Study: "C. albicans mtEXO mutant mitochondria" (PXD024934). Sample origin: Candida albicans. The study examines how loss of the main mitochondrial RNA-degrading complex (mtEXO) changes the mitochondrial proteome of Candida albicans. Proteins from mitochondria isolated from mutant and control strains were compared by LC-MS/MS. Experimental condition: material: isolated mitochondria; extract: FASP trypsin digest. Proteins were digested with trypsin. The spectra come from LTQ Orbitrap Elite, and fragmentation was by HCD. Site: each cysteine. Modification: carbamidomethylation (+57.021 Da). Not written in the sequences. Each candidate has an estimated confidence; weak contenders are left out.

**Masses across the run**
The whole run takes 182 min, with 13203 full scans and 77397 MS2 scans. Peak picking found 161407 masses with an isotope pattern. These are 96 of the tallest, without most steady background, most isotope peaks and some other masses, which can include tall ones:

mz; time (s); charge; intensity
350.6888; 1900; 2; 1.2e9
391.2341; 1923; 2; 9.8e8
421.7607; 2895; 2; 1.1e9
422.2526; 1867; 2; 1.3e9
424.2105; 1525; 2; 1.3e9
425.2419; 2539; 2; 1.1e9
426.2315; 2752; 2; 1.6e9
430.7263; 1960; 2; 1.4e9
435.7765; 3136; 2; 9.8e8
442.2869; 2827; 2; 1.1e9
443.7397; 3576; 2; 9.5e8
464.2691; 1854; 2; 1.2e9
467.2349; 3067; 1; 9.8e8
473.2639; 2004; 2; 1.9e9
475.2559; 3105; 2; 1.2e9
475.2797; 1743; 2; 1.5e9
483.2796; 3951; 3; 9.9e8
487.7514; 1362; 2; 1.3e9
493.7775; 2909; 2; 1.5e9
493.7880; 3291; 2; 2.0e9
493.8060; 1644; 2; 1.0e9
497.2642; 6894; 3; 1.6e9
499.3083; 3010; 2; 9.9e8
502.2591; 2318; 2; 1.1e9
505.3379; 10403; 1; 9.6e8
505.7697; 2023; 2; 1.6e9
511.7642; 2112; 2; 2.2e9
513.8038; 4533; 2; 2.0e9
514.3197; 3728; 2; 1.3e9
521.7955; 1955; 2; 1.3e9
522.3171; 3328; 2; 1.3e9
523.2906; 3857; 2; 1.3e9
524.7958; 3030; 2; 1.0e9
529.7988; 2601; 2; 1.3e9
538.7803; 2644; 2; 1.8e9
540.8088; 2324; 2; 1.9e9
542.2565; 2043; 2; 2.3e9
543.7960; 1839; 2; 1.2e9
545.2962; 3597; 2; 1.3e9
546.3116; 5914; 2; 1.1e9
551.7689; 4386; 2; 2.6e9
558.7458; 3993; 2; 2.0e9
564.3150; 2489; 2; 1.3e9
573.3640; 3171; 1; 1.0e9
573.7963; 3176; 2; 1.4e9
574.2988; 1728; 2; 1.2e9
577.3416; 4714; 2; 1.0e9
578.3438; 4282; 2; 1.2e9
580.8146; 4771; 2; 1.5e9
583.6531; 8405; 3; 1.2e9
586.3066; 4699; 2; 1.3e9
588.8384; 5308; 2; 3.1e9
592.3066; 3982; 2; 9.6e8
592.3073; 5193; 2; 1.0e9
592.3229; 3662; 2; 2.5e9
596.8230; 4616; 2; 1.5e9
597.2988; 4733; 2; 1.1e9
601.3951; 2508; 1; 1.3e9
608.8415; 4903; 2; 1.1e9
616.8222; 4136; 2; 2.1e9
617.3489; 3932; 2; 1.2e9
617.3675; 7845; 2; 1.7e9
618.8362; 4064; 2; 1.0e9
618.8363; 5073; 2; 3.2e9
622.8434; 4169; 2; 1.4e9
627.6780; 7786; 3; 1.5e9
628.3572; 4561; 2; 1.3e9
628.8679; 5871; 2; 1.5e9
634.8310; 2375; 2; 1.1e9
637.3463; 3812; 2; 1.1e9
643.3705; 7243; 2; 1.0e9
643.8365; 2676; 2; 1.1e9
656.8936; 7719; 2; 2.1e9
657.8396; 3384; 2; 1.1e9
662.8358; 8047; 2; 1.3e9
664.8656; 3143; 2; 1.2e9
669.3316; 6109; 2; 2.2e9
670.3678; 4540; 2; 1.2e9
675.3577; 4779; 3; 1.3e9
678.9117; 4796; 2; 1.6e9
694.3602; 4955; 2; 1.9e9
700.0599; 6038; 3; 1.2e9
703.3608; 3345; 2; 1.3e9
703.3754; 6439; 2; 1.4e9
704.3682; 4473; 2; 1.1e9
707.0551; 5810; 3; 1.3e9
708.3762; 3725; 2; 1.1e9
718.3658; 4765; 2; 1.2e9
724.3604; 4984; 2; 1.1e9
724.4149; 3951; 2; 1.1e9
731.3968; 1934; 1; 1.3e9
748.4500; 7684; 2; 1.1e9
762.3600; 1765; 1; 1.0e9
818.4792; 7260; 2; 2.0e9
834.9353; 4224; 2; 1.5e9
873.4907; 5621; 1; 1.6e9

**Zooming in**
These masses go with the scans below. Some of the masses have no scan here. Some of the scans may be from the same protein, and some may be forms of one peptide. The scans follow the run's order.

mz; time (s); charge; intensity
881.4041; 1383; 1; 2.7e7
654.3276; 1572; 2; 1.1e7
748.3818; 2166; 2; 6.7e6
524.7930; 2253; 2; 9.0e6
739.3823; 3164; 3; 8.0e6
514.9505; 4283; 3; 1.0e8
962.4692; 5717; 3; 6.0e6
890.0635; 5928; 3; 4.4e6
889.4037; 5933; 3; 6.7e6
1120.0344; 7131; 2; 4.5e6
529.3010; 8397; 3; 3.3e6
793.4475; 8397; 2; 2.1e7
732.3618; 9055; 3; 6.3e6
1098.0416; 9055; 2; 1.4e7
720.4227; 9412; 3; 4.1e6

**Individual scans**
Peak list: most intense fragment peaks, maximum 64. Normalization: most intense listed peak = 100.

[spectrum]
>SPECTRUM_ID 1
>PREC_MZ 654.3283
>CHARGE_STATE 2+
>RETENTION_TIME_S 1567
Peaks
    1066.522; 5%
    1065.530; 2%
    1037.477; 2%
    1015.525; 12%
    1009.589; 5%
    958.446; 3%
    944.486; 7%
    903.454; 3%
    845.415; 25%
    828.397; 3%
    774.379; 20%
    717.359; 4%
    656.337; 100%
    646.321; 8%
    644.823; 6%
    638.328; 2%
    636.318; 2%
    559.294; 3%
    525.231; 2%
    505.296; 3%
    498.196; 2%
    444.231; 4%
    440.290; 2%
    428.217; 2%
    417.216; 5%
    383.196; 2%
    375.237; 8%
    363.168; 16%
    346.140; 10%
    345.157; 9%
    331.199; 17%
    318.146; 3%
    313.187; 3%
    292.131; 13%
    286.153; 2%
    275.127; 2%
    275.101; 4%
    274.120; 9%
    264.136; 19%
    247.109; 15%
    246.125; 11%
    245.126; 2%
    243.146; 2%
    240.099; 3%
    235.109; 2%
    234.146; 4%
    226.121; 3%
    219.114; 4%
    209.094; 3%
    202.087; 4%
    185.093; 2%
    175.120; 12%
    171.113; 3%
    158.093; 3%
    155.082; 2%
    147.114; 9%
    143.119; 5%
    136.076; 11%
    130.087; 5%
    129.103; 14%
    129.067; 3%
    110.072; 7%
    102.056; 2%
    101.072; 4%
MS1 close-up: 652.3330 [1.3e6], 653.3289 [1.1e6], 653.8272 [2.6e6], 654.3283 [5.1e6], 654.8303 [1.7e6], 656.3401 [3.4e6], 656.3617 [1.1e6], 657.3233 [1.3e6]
Labelled peaks: y1 +K = 147.114; y2 +S = 234.146; y3 +P = 331.199; y6 +SNN = 646.321; y7 +A = 717.359; y8 +G = 774.379; y9 +A = 845.415; y10 +V = 944.486; y11 +A = 1015.525; b2 +QY = 292.131; b3 +A = 363.168; y1-H2O = 129.103; y1-NH3 = 130.087; y3-H2O = 313.187; y4-NH3 = 428.217; y9-NH3 = 828.397; b2-H2O = 274.120; b2-NH3 = 275.101; b3-H2O = 345.157; b3-NH3 = 346.140; b4-H2O = 444.231; b10-H2O = 958.446; a1 = 101.072; a2 = 264.136; precursor-H2O^2 = 644.823; int. AG = 129.067; int. AV-CO = 143.119; int. AV = 171.113; int. PS = 185.093; int. YA = 235.109; immonium Y = 136.076
Sequence: QYAVAGASNNPSK with an M+1 precursor (prob. 99%)

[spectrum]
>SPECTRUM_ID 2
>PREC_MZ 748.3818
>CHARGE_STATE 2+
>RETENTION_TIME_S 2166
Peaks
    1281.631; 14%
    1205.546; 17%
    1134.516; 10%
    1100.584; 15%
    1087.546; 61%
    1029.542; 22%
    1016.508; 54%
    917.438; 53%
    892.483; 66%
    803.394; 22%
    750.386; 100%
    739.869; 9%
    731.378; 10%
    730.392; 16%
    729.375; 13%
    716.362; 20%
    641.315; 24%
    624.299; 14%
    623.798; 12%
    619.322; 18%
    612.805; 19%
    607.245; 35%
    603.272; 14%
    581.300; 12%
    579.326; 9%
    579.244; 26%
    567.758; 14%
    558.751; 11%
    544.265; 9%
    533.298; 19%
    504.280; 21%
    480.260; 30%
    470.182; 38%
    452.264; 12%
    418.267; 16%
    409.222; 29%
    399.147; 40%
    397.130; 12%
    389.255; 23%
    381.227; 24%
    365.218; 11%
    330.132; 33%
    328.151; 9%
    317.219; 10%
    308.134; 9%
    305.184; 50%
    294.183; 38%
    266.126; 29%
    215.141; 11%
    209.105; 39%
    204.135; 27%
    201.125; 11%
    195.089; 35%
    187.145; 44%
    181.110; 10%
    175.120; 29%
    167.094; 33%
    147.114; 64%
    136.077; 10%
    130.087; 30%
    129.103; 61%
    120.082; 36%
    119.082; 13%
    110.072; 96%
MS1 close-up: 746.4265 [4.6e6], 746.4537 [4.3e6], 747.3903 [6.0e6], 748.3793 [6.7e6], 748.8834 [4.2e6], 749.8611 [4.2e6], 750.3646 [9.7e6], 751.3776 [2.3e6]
Labelled peaks: y1 +R = 175.120; y3 +TI = 389.255; y4 +D = 504.280; y6 +PD = 716.362; y7 +S = 803.394; y8 +N = 917.438; y9 +V = 1016.508; y10 +A = 1087.546; y11^2 +H = 612.805; y12 +G = 1281.631; y12^2 = 641.315; b2 +TI = 215.141; b4 +GH = 409.222; b5 +A = 480.260; b6 +V = 579.326; a2 = 187.145; a4 = 381.227; a5 = 452.264; precursor-NH3^2 = 739.869; int. GHA = 266.126; immonium H = 110.072
Sequence: TIGHAVNSPDDTIR (prob. 99%)

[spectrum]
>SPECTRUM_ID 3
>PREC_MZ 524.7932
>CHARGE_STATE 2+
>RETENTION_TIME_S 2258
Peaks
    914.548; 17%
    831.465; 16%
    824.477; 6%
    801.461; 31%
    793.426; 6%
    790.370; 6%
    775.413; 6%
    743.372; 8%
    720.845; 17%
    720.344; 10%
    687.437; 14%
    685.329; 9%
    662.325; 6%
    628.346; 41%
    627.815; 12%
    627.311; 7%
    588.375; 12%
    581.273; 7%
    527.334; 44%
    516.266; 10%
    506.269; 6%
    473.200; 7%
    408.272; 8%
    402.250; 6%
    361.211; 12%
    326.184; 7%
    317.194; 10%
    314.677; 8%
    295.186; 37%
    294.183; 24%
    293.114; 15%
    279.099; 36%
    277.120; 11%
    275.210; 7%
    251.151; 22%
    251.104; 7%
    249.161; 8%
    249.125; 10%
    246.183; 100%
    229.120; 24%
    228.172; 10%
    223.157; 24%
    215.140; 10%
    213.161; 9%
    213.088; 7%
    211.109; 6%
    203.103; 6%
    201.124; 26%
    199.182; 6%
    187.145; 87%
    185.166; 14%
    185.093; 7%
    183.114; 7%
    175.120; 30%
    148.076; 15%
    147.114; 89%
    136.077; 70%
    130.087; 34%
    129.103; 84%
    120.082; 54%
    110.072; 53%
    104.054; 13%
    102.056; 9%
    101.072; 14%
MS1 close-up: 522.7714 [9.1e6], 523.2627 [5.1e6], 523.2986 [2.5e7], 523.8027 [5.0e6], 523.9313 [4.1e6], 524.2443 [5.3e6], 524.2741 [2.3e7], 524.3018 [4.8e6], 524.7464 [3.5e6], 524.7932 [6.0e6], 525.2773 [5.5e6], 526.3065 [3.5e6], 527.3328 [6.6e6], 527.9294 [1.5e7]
Labelled peaks: y1 +K = 147.114; y2 +K = 275.210; y5 +EAL = 588.375; y6 +V = 687.437; y1-H2O = 129.103; y1-NH3 = 130.087; y7-NH3 = 801.461; b2-H2O = 213.088; a1 = 102.056; a2 = 203.103; precursor-NH3^2 = 516.266; immonium M = 104.054
Sequence: ETMVEALKK (prob. 98%)

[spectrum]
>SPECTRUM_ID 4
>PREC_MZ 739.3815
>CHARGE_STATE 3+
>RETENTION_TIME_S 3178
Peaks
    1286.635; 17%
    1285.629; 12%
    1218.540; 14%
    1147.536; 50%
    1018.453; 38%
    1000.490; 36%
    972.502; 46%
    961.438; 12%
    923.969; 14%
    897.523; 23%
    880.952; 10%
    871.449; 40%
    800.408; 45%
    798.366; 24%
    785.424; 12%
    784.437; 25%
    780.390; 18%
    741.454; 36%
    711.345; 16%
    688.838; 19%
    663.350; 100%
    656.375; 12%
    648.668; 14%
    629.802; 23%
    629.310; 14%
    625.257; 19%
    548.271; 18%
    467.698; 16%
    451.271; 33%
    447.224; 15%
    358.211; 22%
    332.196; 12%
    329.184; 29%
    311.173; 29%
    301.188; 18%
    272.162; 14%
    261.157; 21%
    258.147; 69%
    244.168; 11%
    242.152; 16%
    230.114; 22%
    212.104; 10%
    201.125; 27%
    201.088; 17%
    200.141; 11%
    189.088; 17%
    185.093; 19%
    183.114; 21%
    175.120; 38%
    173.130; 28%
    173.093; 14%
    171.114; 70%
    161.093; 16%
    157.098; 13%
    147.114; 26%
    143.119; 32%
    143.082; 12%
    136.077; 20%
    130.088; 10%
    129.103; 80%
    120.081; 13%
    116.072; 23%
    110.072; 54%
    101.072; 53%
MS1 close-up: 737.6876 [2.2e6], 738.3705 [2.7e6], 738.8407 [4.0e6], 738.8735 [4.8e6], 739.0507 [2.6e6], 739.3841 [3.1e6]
Labelled peaks: -
Sequence: no confident match

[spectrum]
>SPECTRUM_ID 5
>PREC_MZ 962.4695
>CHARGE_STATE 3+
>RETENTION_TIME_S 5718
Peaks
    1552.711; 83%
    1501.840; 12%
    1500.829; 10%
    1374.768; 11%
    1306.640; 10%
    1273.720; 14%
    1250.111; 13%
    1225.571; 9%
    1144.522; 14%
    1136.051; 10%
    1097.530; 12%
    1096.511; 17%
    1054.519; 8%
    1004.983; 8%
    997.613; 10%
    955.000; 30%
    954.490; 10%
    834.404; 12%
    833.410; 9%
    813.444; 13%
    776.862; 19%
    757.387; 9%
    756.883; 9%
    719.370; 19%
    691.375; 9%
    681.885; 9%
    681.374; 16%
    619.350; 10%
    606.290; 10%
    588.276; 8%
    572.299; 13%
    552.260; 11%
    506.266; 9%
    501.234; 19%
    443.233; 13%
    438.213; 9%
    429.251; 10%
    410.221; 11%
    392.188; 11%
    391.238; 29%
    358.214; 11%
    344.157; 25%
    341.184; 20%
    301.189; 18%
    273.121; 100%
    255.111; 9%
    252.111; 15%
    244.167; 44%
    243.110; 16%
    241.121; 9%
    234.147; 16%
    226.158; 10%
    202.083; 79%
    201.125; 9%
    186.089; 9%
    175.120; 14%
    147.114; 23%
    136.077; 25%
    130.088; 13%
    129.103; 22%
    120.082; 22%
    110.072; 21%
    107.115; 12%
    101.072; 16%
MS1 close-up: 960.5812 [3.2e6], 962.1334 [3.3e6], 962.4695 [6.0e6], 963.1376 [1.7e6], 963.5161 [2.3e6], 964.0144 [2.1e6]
Labelled peaks: y1 +K = 147.114; y2 +S = 234.147; y9 = 1096.511; y10 +E = 1225.571; y13 +PTE = 1552.711; y13^2 = 776.862; y14^2 +I = 833.410; y17^2 +TNQ = 1004.983; y18^2 +V = 1054.519; y19^2 +Y = 1136.051; y21^2 +DL = 1250.111; y22^2 +I = 1306.640; b2 +SN = 202.083; b3 +A = 273.121; b5 +ID = 501.234; y1-H2O = 129.103; y1-NH3 = 130.088; b3-H2O = 255.111; int. NA = 186.089; int. VT = 201.125; int. NQ = 243.110; int. TNQ = 344.157; immonium Q = 101.072; immonium Y = 136.077
Sequence: SNAIDLYVTNQIPTEEPEKSEYESK with an M+1 precursor (prob. 99%)

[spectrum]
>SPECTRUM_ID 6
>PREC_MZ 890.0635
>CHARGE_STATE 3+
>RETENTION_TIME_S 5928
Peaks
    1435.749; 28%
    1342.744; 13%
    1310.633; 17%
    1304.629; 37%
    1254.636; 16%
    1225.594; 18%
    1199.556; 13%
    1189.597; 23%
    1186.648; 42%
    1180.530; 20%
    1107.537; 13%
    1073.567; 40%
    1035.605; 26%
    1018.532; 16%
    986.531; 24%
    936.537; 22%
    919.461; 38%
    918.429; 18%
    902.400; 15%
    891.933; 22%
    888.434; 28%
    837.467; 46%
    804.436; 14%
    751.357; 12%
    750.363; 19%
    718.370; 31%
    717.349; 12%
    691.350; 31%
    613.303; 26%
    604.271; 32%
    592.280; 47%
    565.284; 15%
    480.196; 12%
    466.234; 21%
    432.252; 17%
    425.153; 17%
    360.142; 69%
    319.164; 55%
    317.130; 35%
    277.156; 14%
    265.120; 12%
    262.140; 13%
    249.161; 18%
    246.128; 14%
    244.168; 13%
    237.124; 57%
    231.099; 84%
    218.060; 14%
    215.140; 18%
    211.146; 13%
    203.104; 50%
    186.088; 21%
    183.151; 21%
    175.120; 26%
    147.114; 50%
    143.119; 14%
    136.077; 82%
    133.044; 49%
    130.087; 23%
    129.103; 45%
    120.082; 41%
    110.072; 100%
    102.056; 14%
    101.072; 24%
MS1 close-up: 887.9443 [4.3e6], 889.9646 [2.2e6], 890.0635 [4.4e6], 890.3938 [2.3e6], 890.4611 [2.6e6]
Labelled peaks: y1 +K = 147.114; y2 +D = 262.140; y3 +G = 319.164; y4 +F = 466.234; y5 +F = 613.303; y6 +H = 750.363; b2 +TY = 265.120; b3 +C = 425.153; y1-H2O = 129.103; y1-NH3 = 130.087; a2 = 237.124; immonium Q = 101.072; immonium E = 102.056; immonium H = 110.072; immonium F = 120.082; immonium C(cam) = 133.044; immonium Y = 136.077
Sequence: TYCLQHVEDEHFEN(deam)IHFFGDK with an M+2 precursor (prob. 80%) or TYCLQ(deam)HVEDEHFENIHFFGDK with an M+2 precursor (prob. 5%)

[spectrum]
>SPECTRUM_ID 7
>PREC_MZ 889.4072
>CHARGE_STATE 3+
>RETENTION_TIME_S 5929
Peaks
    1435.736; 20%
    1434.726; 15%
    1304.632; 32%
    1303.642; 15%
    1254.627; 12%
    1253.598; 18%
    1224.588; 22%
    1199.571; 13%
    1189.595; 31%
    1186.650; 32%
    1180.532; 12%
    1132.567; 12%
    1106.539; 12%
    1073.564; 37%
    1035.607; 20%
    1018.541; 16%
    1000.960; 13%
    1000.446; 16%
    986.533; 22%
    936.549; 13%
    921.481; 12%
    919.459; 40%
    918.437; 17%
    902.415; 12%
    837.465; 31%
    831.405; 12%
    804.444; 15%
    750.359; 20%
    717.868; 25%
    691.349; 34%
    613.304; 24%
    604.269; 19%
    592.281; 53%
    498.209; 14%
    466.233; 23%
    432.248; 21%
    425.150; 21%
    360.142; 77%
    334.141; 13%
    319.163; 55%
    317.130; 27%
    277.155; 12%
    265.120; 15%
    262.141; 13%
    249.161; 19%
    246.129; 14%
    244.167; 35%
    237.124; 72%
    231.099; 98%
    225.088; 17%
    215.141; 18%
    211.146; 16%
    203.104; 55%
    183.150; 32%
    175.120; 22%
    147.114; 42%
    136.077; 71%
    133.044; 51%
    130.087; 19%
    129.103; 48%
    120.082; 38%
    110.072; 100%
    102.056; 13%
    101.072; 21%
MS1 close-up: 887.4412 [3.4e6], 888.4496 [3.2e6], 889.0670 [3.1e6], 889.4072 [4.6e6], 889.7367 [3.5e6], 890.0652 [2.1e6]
Labelled peaks: y1 +K = 147.114; y2 +D = 262.141; y3 +G = 319.163; y4 +F = 466.233; y5 +F = 613.304; y6 +H = 750.359; y9 +ENI = 1106.539; y10 +F = 1253.598; y16^2 = 1000.446; b2 +TY = 265.120; b3 +C = 425.150; b7 = 902.415; y1-H2O = 129.103; y1-NH3 = 130.087; a2 = 237.124; immonium Q = 101.072; immonium E = 102.056; immonium H = 110.072; immonium F = 120.082; immonium C(cam) = 133.044; immonium Y = 136.077
Sequence: TYCLQHVEDEHFENIHFFGDK with an M+1 precursor (prob. 99%)

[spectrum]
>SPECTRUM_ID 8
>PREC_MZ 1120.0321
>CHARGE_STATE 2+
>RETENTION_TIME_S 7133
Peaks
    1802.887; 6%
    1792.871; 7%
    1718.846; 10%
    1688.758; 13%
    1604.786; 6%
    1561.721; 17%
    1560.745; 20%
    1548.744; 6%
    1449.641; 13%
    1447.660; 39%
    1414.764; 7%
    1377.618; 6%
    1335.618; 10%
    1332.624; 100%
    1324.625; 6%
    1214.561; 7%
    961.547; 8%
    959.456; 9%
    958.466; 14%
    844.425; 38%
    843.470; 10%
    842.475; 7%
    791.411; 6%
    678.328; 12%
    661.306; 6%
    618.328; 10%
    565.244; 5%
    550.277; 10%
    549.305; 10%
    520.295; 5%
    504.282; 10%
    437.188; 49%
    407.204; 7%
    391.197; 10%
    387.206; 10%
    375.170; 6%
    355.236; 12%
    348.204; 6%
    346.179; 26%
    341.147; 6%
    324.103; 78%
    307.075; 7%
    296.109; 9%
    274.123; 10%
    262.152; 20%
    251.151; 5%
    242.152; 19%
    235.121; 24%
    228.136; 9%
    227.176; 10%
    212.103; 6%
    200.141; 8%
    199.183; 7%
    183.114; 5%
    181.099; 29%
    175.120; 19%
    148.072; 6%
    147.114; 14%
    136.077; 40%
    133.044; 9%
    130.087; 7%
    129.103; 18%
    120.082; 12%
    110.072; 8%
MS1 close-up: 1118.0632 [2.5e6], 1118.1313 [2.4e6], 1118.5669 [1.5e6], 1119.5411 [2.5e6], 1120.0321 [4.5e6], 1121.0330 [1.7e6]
Labelled peaks: y1 +R = 175.120; y2 +S = 262.152; y3 +E = 391.197; y4 +L = 504.282; y5 +N = 618.328; y7 +PE = 844.425; y8 +N = 958.466; y11 +PNY = 1332.624; y12 +D = 1447.660; y13 +I = 1560.745; b2 +YC = 324.103; b3 +I = 437.188; b4 +L = 550.277; b5 +Q = 678.328; b6 +I = 791.411; b5-NH3 = 661.306; b11-NH3 = 1377.618; a2 = 296.109; int. IL-CO = 199.183; int. NL-CO = 200.141; int. PN = 212.103; int. IL = 227.176; int. NL = 228.136; int. LQ = 242.152; int. CI = 274.123; int. NPE = 341.147; int. ILQ = 355.236; int. PNY = 375.170; int. CIL = 387.206; immonium C(cam) = 133.044; immonium Y = 136.077
Sequence: YCILQIDPNYNPENLESR with an M+1 precursor (prob. 99%)

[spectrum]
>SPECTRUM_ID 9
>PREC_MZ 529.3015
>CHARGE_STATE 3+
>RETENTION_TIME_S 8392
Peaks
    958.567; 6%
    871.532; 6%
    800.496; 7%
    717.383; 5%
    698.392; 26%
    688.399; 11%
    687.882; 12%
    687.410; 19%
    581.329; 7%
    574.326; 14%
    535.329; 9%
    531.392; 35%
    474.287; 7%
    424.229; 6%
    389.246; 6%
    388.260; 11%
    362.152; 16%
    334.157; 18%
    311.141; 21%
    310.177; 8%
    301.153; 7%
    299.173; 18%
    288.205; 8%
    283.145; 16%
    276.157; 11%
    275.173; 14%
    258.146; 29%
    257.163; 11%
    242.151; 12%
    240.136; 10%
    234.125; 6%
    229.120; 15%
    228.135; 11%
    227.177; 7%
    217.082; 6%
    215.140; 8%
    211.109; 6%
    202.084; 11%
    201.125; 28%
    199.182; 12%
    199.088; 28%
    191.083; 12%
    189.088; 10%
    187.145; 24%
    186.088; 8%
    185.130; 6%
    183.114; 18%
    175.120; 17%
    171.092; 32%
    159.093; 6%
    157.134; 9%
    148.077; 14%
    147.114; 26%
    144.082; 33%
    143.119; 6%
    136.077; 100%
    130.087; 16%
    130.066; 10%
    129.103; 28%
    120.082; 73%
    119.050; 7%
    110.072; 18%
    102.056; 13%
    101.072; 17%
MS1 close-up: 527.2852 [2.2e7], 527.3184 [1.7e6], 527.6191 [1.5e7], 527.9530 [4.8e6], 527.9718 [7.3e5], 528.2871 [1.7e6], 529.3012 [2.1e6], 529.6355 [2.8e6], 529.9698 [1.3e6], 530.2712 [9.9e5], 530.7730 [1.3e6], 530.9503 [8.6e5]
Labelled peaks: y1 +K = 147.114; y2 +E = 276.157; y3 +I = 389.246; y5 +NA = 574.326; y6 +I = 687.410; y7 +I = 800.496; y8 +A = 871.532; y9 +S = 958.567; b2 +EV = 229.120; y1-H2O = 129.103; y1-NH3 = 130.087; y2-H2O = 258.146; y2-NH3^2 = 130.066; b2-H2O = 211.109; b3-H2O = 310.177; a1 = 102.056; a2 = 201.125; int. VSN-H2O = 283.145; int. INA = 299.173; int. VSN = 301.153
Sequence: EVVSNVSAIINAIEK (prob. 99%)

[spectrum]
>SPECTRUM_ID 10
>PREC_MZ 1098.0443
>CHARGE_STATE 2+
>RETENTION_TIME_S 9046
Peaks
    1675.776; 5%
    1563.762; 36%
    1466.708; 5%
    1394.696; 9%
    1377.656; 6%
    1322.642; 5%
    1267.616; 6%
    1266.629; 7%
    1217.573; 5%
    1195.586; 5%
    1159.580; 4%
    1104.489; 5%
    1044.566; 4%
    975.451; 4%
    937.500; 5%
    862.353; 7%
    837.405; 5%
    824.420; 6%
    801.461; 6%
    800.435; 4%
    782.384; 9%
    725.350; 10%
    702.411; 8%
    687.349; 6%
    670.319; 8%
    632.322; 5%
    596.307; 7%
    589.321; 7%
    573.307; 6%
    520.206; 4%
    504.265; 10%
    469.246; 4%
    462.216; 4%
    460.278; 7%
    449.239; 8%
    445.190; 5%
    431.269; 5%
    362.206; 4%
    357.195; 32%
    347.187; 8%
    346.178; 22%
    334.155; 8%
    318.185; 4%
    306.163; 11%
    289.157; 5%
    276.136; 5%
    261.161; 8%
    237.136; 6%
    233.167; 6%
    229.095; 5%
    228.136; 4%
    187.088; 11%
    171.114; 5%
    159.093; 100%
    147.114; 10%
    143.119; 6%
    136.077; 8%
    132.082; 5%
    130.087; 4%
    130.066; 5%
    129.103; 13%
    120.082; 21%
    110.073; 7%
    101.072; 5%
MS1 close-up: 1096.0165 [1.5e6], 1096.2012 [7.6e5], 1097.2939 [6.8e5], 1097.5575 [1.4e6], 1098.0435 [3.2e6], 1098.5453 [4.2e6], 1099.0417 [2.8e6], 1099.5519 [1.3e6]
Labelled peaks: y1 +K = 147.114; y3 +AE = 347.187; y4 +L = 460.278; y5 +E = 589.321; y6 +L = 702.411; y7 +V = 801.461; y9 +NE = 1044.566; y10 +D = 1159.580; y11 +Y = 1322.642; y13 +GS = 1466.708; y14 +P = 1563.762; y14^2 = 782.384; b2 +GL = 171.114; b3 +W = 357.195; b4 +F = 504.265; b5 +Q = 632.322; y1-H2O = 129.103; y1-NH3 = 130.087; y13-NH3^2 = 725.350; y15-H2O^2 = 837.405; a2 = 143.119; int. FQ = 276.136; int. WF-CO = 306.163; int. WF = 334.155; int. WFQ = 462.216; int. PGSYD = 520.206; immonium Q = 101.072; immonium F = 120.082; immonium Y = 136.077; immonium W = 159.093
Sequence: GLWFQPGSYDNEVLELAEK (prob. 99%)

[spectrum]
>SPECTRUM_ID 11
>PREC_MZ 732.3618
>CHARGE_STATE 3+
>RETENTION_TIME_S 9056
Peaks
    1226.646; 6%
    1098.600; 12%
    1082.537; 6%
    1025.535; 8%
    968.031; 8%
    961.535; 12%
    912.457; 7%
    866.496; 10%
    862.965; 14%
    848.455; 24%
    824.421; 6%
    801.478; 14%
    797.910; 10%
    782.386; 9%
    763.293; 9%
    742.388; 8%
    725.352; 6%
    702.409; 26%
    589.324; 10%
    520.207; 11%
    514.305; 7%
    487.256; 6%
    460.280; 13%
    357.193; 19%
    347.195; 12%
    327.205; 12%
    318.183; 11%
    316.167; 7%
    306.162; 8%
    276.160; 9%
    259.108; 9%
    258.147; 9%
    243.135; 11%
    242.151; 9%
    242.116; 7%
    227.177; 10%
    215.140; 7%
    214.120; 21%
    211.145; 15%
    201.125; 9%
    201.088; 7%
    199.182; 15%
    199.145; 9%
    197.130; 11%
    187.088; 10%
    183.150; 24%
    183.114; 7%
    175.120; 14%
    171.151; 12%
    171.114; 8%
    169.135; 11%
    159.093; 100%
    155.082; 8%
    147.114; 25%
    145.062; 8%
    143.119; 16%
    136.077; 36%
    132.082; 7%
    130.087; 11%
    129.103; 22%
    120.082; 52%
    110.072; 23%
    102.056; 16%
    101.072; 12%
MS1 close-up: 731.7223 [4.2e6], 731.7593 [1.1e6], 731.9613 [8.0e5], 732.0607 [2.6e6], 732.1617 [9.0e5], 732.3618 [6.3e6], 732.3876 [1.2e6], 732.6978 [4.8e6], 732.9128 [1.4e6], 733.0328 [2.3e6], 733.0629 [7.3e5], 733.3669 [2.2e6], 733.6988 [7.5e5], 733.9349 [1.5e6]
Same neutral mass as scan 10, at another charge and at about the same time. Recurring here: scan 10's b3, y1, y3, y4, y5, y6, y7 and y14^2.
Labelled peaks: y1 +K = 147.114; y2 +E = 276.160; y3 +A = 347.195; y4 +L = 460.280; y5 +E = 589.324; y6 +L = 702.409; y7 +V = 801.478; y14^2 = 782.386; b2 +GL = 171.114; b3 +W = 357.193; y1-H2O = 129.103; y1-NH3 = 130.087; y2-H2O = 258.147; y13-NH3^2 = 725.352; a2 = 143.119; int. PG = 155.082; int. AE = 201.088; int. LE-CO = 215.140; int. PGS = 242.116; int. LE = 243.135; int. PGSYD = 520.207; immonium Q = 101.072; immonium E = 102.056; immonium F = 120.082; immonium Y = 136.077; immonium W = 159.093
Sequence: GLWFQPGSYDNEVLELAEK (prob. 99%)
Apparently also in the isolation window: SGNPIIQAWQHLSETGSVLR, 3+, precursor 731.72. Ions: b2 = 145.062; y1 = 175.120; b3 = 259.108; y8 = 848.455; y9 = 961.535; y10 = 1098.600

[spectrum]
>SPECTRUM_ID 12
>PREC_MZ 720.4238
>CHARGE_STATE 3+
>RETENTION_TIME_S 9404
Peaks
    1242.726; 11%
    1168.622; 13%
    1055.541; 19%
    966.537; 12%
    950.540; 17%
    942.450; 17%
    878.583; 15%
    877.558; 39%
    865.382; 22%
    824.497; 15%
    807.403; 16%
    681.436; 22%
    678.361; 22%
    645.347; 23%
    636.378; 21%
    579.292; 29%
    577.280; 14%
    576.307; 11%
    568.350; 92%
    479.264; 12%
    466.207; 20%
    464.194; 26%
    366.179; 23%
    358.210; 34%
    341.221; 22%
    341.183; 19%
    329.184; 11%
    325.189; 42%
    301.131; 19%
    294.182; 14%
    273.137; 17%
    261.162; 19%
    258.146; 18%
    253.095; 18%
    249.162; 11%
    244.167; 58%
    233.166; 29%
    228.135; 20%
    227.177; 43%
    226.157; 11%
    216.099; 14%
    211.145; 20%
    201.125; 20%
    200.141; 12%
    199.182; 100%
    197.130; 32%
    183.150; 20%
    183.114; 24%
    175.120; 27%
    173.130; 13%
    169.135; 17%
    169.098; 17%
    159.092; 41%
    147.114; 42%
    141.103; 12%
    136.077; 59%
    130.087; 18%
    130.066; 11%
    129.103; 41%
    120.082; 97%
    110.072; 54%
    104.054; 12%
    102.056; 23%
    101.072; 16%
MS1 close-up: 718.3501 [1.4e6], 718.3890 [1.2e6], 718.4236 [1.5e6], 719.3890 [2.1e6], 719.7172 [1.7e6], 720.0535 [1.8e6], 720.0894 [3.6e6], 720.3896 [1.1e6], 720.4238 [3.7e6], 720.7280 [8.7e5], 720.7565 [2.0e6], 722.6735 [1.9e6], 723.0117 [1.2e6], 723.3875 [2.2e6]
Labelled peaks: y1 +K = 147.114; y2 +P = 244.167; y3 +N = 358.210; y5 +PI = 568.350; y6 +I = 681.436; y8 +PV = 877.558; y11 +HDL = 1242.726; b2 +IL = 227.177; b3 +N = 341.221; b9 = 1168.622; y1-H2O = 129.103; y1-NH3 = 130.087; y2-H2O = 226.157; y3-NH3 = 341.183; b9-NH3^2 = 576.307; a2 = 199.182; int. PV-CO = 169.135; int. LP-CO = 183.150; int. PV = 197.130; int. LN-CO = 200.141; int. LP = 211.145; int. LN = 228.135; int. HD = 253.095; int. NW-CO = 273.137; int. NW = 301.131; int. PIN = 325.189; int. LHD = 366.179; int. NWY = 464.194; int. ILHD = 479.264; int. LNWY = 577.280; immonium H = 110.072; immonium Y = 136.077; immonium W = 159.092
Sequence: ILNWYILHDLPVIPINPK with an M+1 precursor (prob. 99%)

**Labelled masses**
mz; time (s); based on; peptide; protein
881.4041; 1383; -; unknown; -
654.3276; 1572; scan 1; QYAVAGASNNPSK with an M+1 precursor; CoA-binding domain-containing protein (Q5A3M0)
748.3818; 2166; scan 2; TIGHAVNSPDDTIR; PMM1
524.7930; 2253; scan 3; ETMVEALKK; PMM1
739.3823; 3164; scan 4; unknown; -
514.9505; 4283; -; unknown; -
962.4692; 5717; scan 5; SNAIDLYVTNQIPTEEPEKSEYESK with an M+1 precursor; ADE17
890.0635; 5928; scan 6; TYCLQHVEDEHFEN(deam)IHFFGDK with an M+2 precursor (uncertain); PMM1
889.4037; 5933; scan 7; TYCLQHVEDEHFENIHFFGDK with an M+1 precursor; PMM1
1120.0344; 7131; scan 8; YCILQIDPNYNPENLESR with an M+1 precursor; ADE17
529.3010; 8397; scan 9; EVVSNVSAIINAIEK; CoA-binding domain-containing protein (Q5A3M0)
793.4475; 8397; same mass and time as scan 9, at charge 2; EVVSNVSAIINAIEK; CoA-binding domain-containing protein (Q5A3M0)
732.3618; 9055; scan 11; GLWFQPGSYDNEVLELAEK; CoA-binding domain-containing protein (Q5A3M0)
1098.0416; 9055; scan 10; GLWFQPGSYDNEVLELAEK; CoA-binding domain-containing protein (Q5A3M0)
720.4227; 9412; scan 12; ILNWYILHDLPVIPINPK with an M+1 precursor; CoA-binding domain-containing protein (Q5A3M0)

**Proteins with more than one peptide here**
- Scans 1, 9, 10, 11 and 12: 4 peptides of CoA-binding domain-containing protein (CAALFM_C112140WA, Q5A3M0). These scans cover residues 16-28, 33-50, 58-72 and 117-135 of its 162 residues.
- Scans 2, 3, 6 and 7: 3 peptides of Phosphomannomutase (PMM1, P31353). These scans cover residues 159-167, 194-214 and 230-243 of its 252 residues.
- Scans 5 and 8: 2 peptides of Bifunctional phosphoribosylaminoimidazolecarboxamide formyltransferase/IMP cyclohydrolase (ADE17, Q5A6R2). These scans cover residues 361-378 and 487-511 of its 592 residues.